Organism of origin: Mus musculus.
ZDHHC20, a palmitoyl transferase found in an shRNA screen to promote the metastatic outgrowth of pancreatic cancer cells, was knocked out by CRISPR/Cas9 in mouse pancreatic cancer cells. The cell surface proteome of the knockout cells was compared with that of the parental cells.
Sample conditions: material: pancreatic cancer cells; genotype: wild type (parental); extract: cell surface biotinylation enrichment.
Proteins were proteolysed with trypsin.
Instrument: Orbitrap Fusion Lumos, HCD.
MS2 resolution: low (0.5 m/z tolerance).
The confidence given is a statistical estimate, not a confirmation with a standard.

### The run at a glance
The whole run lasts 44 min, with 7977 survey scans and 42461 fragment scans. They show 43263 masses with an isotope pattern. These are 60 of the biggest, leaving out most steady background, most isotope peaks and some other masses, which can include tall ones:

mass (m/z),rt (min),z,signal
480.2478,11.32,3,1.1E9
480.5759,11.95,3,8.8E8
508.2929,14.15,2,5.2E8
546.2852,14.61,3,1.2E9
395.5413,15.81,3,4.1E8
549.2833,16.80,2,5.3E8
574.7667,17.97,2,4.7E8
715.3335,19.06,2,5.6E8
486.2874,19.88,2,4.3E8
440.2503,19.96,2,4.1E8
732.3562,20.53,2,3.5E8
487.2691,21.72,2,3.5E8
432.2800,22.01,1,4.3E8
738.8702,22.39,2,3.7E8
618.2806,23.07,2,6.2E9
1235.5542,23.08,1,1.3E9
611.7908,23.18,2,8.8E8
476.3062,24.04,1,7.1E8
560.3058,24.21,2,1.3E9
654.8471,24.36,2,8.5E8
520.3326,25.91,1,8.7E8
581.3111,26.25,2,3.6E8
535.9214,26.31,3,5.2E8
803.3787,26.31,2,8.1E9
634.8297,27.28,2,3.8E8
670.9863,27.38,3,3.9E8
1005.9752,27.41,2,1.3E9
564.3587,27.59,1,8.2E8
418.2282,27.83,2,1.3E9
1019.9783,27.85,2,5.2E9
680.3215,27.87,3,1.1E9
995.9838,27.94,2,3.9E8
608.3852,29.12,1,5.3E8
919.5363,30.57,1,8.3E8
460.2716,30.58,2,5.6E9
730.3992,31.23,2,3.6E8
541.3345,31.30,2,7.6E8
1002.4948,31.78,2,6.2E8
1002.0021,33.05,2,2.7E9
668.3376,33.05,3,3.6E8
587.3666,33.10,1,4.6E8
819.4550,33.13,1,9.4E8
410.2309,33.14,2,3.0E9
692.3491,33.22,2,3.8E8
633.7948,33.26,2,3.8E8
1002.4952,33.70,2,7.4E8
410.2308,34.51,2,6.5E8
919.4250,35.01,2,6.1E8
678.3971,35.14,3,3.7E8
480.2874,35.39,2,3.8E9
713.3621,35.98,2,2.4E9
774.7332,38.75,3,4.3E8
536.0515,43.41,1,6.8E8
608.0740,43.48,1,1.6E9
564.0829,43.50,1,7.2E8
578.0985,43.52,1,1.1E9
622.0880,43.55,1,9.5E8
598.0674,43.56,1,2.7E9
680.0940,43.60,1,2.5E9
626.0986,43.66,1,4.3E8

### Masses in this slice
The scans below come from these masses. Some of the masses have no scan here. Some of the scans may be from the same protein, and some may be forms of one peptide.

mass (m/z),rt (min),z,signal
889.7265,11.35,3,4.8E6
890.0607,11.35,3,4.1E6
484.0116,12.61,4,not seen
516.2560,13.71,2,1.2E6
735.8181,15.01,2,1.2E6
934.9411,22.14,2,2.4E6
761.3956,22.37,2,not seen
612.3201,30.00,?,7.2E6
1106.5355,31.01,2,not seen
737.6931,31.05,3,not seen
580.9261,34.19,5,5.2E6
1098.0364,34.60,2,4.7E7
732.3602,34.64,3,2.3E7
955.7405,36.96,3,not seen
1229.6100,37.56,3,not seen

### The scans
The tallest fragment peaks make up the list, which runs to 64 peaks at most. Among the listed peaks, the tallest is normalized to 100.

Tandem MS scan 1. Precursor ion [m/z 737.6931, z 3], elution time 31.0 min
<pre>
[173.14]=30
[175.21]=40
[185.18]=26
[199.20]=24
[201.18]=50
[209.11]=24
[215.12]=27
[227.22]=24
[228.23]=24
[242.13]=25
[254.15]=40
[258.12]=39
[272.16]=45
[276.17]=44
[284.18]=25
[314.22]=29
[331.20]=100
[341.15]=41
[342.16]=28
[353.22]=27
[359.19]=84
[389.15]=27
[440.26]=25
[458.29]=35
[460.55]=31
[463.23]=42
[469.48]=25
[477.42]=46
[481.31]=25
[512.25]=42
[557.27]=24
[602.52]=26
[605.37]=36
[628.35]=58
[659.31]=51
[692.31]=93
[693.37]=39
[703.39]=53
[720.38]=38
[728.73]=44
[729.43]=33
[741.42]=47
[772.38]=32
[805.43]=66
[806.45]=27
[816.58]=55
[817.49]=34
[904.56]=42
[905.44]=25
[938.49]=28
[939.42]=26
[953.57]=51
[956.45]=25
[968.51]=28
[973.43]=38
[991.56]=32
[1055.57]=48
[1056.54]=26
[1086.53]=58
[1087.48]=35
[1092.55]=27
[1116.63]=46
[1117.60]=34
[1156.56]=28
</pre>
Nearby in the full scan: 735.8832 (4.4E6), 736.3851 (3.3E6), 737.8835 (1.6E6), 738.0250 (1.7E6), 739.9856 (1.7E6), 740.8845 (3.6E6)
Matched peaks:
175.21 → y1
359.19 → y3
458.29 → y4
605.37 → y5
692.31 → y6
805.43 → y7
968.51 → y8
628.35 → y11(2+)
729.43 → y13(2+)
227.22 → b2
284.18 → b3
956.45 → b10
440.26 → y4-18
209.11 → b2-18
353.22 → b4-18
481.31 → b5-18
938.49 → b10-18
199.20 → a2
1055.57 → y9 or b11
1156.56 → y10 or b12
693.37 → y6 iso1
806.45 → y7 iso1
Proposed peptides: {"EPGSQPGTTTVTSYLSM[+15.9949]VPSR": 0.99}
Source protein: Cd155 (Pvr, Q91WP1)

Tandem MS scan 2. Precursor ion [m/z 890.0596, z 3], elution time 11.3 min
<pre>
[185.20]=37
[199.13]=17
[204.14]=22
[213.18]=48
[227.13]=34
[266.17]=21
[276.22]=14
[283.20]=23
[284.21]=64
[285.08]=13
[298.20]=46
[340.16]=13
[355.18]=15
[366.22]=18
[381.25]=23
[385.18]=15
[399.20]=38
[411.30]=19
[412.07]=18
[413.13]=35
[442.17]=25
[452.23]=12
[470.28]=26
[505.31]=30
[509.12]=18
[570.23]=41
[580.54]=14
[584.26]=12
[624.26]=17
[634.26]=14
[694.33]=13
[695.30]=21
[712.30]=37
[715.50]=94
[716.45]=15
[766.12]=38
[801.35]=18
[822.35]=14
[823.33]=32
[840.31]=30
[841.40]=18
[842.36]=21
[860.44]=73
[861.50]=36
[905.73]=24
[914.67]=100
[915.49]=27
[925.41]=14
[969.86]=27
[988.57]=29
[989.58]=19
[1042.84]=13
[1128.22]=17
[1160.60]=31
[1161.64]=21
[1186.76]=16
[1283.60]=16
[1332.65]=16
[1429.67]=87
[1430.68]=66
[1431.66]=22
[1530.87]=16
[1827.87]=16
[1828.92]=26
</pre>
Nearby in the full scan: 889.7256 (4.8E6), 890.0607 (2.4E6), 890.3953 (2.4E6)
Matched peaks:
276.22 → y2
505.31 → y4
634.26 → y5
860.44 → y7
988.57 → y8
1160.60 → y10
1332.65 → y12
1429.67 → y13
715.50 → y13(2+)
1530.87 → y14
766.12 → y14(2+)
801.35 → y15(2+)
1827.87 → y17
914.67 → y17(2+)
1042.84 → y20(2+)
1128.22 → y22(2+)
213.18 → b2
284.21 → b3
413.13 → b4
470.28 → b5
584.26 → b6
712.30 → b8
842.36 → y7-18
266.17 → b3-18
452.23 → b5-18
624.26 → b7-17
694.33 → b8-18
695.30 → b8-17
822.35 → b9-18
823.33 → b9-17
185.20 → a2
385.18 → a4
840.31 → b9 or b18(2+)
861.50 → y7 iso1
989.58 → y8 iso1
1161.64 → y10 iso1
1430.68 → y13 iso1
Proposed peptides: {"DPAEGNGAQPEATPGDGDKPEETQEK isolated at M+1": 0.90}
Source protein: Neutral alpha-glucosidase AB (Ganab, Q8BHN3)

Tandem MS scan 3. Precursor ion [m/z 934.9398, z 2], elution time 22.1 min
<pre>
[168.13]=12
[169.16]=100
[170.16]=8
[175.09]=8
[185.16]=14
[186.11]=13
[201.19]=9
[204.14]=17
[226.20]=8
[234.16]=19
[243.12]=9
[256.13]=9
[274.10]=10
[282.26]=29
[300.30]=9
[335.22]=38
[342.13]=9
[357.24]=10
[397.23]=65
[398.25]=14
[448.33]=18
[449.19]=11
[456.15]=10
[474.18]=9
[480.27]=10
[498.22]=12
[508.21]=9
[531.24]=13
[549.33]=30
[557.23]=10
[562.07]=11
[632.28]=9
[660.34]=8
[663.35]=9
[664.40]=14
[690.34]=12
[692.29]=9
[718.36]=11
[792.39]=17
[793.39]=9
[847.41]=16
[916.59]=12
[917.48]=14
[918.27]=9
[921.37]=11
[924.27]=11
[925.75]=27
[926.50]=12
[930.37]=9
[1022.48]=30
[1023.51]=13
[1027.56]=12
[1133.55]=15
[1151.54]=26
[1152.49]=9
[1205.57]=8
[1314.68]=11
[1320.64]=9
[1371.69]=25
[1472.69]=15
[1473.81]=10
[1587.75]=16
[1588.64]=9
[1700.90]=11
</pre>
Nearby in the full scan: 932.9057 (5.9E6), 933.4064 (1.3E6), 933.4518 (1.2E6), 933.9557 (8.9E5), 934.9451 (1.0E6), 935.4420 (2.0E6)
Matched peaks:
234.16 → y2
335.22 → y3
448.33 → y4
549.33 → y5
664.40 → y6
792.39 → y7
921.37 → y8
1022.48 → y9
1151.54 → y10
1314.68 → y11
1371.69 → y12
1472.69 → y13
1587.75 → y14
1700.90 → y15
169.16 → b2
282.26 → b3
397.23 → b4
498.22 → b5
718.36 → b7
847.41 → b8
1205.57 → b11
1320.64 → b12
531.24 → y5-18
1133.55 → y10-18
480.27 → b5-18
930.37 → b9-18
690.34 → a7
398.25 → b4 iso1
793.39 → y7 iso1
1023.51 → y9 iso1
1152.49 → y10 iso1
1473.81 → y13 iso1
1588.64 → y14 iso1
Proposed peptides: {"PALDTGYETEQDTITSK": 0.99}
Source protein: Semaphorin-4D (Sema4d, O09126)

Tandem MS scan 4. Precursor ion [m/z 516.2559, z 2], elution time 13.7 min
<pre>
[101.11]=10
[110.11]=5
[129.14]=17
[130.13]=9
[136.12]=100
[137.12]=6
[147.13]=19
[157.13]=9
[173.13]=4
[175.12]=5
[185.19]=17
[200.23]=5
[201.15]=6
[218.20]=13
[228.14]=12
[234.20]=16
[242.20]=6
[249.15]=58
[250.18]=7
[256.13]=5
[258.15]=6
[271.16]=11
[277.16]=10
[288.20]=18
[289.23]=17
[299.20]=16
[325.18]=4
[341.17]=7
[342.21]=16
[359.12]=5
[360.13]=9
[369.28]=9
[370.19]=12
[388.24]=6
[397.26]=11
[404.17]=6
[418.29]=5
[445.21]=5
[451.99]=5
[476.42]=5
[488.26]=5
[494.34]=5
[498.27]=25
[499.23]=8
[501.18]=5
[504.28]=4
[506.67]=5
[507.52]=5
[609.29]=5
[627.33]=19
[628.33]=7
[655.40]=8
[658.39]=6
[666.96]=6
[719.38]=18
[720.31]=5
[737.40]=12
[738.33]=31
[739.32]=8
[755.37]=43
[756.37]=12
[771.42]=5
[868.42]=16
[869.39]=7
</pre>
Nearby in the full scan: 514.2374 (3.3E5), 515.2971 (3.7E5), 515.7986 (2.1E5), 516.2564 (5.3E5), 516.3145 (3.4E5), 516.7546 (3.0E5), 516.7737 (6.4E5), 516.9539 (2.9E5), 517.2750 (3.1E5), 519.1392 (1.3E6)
Matched peaks:
147.13 → y1
234.20 → y2
397.26 → y3
498.27 → y4
627.33 → y5
755.37 → y6
868.42 → y7
277.16 → b2
129.14 → y1-18
609.29 → y5-18
737.40 → y6-18
738.33 → y6-17
388.24 → b3-17
249.15 → a2
499.23 → y4 iso1
628.33 → y5 iso1
739.32 → y6-17 iso1
756.37 → y6 iso1
869.39 → y7 iso1
Proposed peptides: {"YLQETYSK": 0.99}
Source protein: Ubiquitin-conjugating enzyme E2 C (Ube2c, Q9D1C1)

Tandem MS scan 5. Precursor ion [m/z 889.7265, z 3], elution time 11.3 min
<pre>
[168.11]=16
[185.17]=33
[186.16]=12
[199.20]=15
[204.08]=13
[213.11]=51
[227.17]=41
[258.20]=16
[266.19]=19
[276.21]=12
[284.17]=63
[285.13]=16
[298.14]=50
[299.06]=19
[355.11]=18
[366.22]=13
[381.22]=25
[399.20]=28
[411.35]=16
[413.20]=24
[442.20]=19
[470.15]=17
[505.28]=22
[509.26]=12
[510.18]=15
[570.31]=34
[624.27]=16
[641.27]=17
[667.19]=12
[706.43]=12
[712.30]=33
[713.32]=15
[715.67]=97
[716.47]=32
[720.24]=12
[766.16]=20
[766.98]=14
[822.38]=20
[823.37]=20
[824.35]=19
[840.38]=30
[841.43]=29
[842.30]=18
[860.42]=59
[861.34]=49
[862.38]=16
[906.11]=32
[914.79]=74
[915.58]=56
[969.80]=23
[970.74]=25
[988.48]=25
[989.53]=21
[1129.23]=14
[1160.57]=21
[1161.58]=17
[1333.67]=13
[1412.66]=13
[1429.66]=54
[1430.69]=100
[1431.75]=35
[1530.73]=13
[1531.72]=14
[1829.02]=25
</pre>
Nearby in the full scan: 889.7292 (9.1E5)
Matched peaks:
276.21 → y2
505.28 → y4
860.42 → y7
988.48 → y8
1160.57 → y10
1429.66 → y13
715.67 → y13(2+)
1530.73 → y14
766.16 → y14(2+)
914.79 → y17(2+)
213.11 → b2
284.17 → b3
413.20 → b4
470.15 → b5
641.27 → b7
712.30 → b8
840.38 → b9
258.20 → y2-18
1412.66 → y13-17
706.43 → y13-18(2+)
266.19 → b3-18
624.27 → b7-17
822.38 → b9-18
185.17 → a2
442.20 → a5
713.32 → b8 iso1
1161.58 → y10 iso1
1531.72 → y14 iso1
Proposed peptides: {"DPAEGNGAQPEATPGDGDKPEETQEK": 0.99}
Source protein: Neutral alpha-glucosidase AB (Ganab, Q8BHN3)

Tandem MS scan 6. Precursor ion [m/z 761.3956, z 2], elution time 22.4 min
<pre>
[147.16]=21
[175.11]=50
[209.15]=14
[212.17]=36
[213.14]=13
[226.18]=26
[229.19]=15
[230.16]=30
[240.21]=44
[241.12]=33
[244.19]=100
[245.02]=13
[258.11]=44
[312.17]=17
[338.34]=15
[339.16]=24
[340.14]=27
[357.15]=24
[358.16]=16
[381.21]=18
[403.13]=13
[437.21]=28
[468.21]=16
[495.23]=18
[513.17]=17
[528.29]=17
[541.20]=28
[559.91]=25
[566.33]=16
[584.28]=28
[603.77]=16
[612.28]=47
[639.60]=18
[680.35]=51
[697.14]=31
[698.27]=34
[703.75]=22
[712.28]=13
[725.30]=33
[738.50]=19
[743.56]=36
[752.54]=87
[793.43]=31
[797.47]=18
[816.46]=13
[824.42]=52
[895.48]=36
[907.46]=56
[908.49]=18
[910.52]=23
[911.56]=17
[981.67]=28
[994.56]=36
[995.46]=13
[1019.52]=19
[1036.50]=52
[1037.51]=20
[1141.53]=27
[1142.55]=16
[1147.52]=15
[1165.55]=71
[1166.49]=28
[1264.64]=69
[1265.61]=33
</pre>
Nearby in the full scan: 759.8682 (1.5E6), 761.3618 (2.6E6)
Matched peaks:
147.16 → y1
244.19 → y2
381.21 → y3
528.29 → y4
698.27 → y6
797.47 → y7
910.52 → y8
981.67 → y9
559.91 → y10(2+)
541.20 → b6
612.28 → b7
725.30 → b8
824.42 → b9
895.48 → b10
994.56 → b11
1141.53 → b12
226.18 → y2-18
680.35 → y6-18
175.11 → a2
513.17 → a6
584.28 → a7
752.54 → prec-18(2+)
911.56 → y8 iso1
995.46 → b11 iso1
1142.55 → b12 iso1
Proposed peptides: {"DSGGSHALVAVFHPK": 0.99}
Source protein: Cd155 (Pvr, Q91WP1)

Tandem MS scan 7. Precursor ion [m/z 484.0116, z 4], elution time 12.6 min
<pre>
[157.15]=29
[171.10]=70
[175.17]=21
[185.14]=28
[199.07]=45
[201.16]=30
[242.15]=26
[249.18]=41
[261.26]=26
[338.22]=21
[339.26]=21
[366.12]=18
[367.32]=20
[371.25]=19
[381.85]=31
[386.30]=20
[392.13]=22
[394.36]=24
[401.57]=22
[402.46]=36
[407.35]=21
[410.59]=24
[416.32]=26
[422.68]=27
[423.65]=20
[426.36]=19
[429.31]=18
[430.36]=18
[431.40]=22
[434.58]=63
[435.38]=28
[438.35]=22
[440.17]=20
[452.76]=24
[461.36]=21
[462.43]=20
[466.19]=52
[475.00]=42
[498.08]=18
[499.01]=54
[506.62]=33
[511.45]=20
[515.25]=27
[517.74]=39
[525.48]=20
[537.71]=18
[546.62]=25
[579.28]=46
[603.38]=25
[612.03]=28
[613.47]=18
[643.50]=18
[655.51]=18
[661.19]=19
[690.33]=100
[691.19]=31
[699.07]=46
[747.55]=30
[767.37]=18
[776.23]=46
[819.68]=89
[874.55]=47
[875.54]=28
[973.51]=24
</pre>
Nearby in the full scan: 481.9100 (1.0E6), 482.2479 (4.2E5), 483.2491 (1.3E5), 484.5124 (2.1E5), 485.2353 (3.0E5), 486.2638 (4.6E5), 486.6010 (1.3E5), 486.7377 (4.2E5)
Matched peaks:
402.46 → y3
515.25 → y4
643.50 → y5
394.36 → y7(2+)
874.55 → y8
973.51 → y9
371.25 → y10(3+)
655.51 → y13(2+)
699.07 → y14(2+)
747.55 → y15(2+)
499.01 → y15(3+)
776.23 → y16(2+)
517.74 → y16(3+)
819.68 → y17(2+)
579.28 → y18(3+)
199.07 → b2
440.17 → b5
171.10 → a2
875.54 → y8 iso1
Proposed peptides: {"PTPSGPSGAAHVSGSQIVRK": 0.99}
Source protein: Presequence protease, mitochondrial (Pitrm1, Q8K411)

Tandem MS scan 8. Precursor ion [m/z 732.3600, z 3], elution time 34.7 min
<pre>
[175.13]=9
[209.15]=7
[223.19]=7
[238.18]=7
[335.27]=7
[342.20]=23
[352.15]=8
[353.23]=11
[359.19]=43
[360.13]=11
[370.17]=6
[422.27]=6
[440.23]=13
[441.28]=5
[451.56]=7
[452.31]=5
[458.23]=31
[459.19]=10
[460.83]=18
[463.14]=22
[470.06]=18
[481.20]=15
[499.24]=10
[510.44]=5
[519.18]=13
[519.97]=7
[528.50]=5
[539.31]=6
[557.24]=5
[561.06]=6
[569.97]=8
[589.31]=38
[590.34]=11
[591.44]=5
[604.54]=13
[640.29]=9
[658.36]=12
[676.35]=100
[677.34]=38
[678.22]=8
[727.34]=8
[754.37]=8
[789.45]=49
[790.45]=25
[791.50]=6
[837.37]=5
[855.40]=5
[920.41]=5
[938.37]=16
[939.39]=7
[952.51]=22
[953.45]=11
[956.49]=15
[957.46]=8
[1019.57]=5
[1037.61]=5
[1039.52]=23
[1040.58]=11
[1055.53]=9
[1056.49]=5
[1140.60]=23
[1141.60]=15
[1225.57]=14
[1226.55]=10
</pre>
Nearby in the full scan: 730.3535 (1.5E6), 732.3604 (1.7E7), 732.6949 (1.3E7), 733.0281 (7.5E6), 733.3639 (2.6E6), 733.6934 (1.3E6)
Compared with scan 1, the neutral mass is about 16.00 Da lighter. Shared peaks include that scan's y1, y3 and y4. Moved by the same mass: scan 1's y5 to 589.31, y6 to 676.35, y7 to 789.45, y8 to 952.51.
Matched peaks:
175.13 → y1
359.19 → y3
458.23 → y4
589.31 → y5
676.35 → y6
789.45 → y7
952.51 → y8
1039.52 → y9
1140.60 → y10
499.24 → b5
754.37 → b8
855.40 → b9
1055.53 → b11
528.50 → b11(2+)
342.20 → y3-17
440.23 → y4-18
658.36 → y6-18
209.15 → b2-18
353.23 → b4-18
481.20 → b5-18
837.37 → b9-18
519.18 → b11-18(2+)
569.97 → b12-18(2+)
1225.57 → b13-18
956.49 → b10 or y18(2+)
360.13 → y3 iso1
459.19 → y4 iso1
590.34 → y5 iso1
677.34 → y6 iso1
790.45 → y7 iso1
953.45 → y8 iso1
1040.58 → y9 iso1
1056.49 → b11 iso1
1141.60 → y10 iso1
1226.55 → b13-18 iso1
Proposed peptides: {"EPGSQPGTTTVTSYLSMVPSR": 0.99}
Source protein: Cd155 (Pvr, Q91WP1)

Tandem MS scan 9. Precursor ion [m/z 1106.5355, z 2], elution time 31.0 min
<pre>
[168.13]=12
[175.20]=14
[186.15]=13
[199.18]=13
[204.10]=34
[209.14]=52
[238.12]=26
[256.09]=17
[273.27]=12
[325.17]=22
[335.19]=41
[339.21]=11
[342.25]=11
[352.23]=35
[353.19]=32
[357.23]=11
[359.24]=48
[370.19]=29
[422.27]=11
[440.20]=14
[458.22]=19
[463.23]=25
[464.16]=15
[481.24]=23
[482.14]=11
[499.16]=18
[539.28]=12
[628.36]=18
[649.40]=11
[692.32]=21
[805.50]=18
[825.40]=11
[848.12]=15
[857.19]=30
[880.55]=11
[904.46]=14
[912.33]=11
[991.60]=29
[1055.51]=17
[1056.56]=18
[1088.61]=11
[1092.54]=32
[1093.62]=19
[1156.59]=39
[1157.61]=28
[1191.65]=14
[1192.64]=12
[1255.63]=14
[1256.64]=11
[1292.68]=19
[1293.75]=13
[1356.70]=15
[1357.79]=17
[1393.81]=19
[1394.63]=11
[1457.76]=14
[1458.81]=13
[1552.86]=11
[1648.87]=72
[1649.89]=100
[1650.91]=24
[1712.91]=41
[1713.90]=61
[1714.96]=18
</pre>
Matched peaks:
175.20 → y1
359.24 → y3
458.22 → y4
692.32 → y6
805.50 → y7
1156.59 → y10
1255.63 → y11
628.36 → y11(2+)
1356.70 → y12
1457.76 → y13
1712.91 → y16
857.19 → y16(2+)
499.16 → b5
342.25 → y3-17
440.20 → y4-18
848.12 → y16-18(2+)
209.14 → b2-18
481.24 → b5-18
199.18 → a2
256.09 → a3
1055.51 → y9 or b11
1157.61 → y10 iso1
1256.64 → y11 iso1
1458.81 → y13 iso1
Proposed peptides: {"EPGSQPGTTTVTSYLSM[+15.9949]VPSR isolated at M+1": 0.99}
Source protein: Cd155 (Pvr, Q91WP1)

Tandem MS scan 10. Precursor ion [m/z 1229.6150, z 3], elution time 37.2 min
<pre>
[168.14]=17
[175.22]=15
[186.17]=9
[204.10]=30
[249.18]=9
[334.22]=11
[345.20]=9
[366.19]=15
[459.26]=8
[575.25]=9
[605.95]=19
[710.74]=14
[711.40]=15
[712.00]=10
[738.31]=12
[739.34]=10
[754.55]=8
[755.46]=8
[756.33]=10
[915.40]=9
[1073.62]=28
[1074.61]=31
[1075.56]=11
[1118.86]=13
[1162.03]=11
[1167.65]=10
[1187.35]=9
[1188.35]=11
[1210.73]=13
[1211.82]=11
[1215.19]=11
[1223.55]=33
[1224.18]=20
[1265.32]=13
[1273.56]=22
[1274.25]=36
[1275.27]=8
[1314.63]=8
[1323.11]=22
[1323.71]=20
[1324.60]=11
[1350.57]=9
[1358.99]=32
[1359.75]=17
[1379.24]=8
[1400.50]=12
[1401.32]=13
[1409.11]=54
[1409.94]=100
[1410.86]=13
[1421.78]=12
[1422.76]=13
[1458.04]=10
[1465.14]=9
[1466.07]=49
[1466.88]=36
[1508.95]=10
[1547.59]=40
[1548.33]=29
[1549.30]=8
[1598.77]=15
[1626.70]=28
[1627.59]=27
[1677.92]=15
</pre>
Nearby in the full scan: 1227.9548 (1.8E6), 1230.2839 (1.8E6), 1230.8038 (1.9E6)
Matched peaks: nothing assigned
Proposed peptides: none found

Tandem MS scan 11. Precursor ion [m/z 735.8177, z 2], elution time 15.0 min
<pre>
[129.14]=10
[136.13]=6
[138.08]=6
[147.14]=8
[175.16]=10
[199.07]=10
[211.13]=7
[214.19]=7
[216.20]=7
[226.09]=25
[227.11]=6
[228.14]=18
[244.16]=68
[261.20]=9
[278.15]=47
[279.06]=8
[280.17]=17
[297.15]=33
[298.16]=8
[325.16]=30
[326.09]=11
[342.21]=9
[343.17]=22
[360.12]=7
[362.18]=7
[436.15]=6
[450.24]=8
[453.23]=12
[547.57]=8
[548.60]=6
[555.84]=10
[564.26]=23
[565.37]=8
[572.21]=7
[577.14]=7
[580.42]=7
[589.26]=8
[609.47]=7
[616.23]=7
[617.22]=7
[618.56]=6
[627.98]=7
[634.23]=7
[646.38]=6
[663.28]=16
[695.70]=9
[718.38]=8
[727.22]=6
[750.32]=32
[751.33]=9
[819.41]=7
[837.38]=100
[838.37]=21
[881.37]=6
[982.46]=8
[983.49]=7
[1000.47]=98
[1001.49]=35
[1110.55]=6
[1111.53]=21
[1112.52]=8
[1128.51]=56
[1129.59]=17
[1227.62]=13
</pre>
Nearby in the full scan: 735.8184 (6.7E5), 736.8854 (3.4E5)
Matched peaks:
175.16 → y1
278.15 → y2
450.24 → y4
564.26 → y5
663.28 → y6
750.32 → y7
837.38 → y8
1000.47 → y9
1128.51 → y10
1227.62 → y11
244.16 → b2
343.17 → b3
634.23 → b5
261.20 → y2-17
646.38 → y6-17
819.41 → y8-18
982.46 → y9-18
1110.55 → y10-18
1111.53 → y10-17
555.84 → y10-18(2+)
226.09 → b2-18
325.16 → b3-18
453.23 → b4-18
616.23 → b5-18
216.20 → a2
136.13 → Y immonium
565.37 → y5 iso1
751.33 → y7 iso1
838.37 → y8 iso1
1001.49 → y9 iso1
1112.52 → y10-17 iso1
1129.59 → y10 iso1
Proposed peptides: {"ENVQYSSVNGDCR": 0.99}
Source protein: Cd155 (Pvr, Q91WP1)

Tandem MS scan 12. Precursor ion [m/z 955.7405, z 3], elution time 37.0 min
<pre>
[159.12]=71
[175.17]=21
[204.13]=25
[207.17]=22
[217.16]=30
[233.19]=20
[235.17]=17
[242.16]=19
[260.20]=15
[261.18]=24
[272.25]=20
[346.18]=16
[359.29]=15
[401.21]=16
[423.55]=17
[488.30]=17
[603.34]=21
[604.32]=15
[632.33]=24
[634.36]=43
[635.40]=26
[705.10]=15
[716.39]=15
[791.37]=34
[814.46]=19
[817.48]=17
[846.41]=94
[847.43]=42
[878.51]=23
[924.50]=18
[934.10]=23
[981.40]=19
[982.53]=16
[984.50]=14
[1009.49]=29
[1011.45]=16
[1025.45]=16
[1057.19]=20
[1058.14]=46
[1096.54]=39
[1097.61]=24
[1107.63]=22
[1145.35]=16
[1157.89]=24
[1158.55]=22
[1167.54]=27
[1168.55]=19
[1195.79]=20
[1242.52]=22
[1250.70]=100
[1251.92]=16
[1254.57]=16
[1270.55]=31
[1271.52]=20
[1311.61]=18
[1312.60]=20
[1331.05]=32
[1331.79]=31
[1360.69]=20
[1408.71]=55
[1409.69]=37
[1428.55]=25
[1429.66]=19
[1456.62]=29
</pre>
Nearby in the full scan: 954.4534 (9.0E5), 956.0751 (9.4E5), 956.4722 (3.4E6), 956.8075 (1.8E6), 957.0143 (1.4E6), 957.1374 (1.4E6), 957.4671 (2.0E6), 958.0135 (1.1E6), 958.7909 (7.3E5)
Matched peaks:
175.17 → y1
272.25 → y2
634.36 → y5
846.41 → y7
1009.49 → y8
1096.54 → y9
1254.57 → y11
1311.61 → y12
1408.71 → y13
705.10 → y13(2+)
632.33 → b6
924.50 → b8
981.40 → b9
1270.55 → b11
1456.62 → b12
1242.52 → a11
1167.54 → y10 or b10
159.12 → W immonium
847.43 → y7 iso1
1097.61 → y9 iso1
1271.52 → b11 iso1
1409.69 → y13 iso1
Proposed peptides: {"TRDGSDYEGWCWPGSASYPDFTNPR isolated at M+1": 0.99}
Source protein: Neutral alpha-glucosidase AB (Ganab, Q8BHN3)

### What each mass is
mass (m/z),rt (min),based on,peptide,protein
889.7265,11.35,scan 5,DPAEGNGAQPEATPGDGDKPEETQEK,Ganab
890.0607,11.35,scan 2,DPAEGNGAQPEATPGDGDKPEETQEK isolated at M+1,Ganab
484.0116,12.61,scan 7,PTPSGPSGAAHVSGSQIVRK,Pitrm1
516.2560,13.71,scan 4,YLQETYSK,Ube2c
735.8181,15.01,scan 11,ENVQYSSVNGDCR,Pvr
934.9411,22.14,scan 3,PALDTGYETEQDTITSK,Sema4d
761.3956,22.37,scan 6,DSGGSHALVAVFHPK,Pvr
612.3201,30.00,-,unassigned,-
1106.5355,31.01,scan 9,EPGSQPGTTTVTSYLSM[+15.9949]VPSR isolated at M+1,Pvr
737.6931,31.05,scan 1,EPGSQPGTTTVTSYLSM[+15.9949]VPSR,Pvr
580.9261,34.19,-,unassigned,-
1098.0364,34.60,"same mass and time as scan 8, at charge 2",EPGSQPGTTTVTSYLSMVPSR,Pvr
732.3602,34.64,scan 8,EPGSQPGTTTVTSYLSMVPSR,Pvr
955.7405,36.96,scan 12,TRDGSDYEGWCWPGSASYPDFTNPR isolated at M+1,Ganab
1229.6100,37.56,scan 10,unassigned,-

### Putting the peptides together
- Scans 1, 6, 8, 9 and 11: 3 peptides of Cd155 (Pvr, Q91WP1). These scans cover residues 69-83, 192-212 and 387-399 of its 408 residues.
- Scans 2, 5 and 12: 2 peptides of Neutral alpha-glucosidase AB (Ganab, Q8BHN3). These scans cover residues 192-217 and 492-516 of its 944 residues.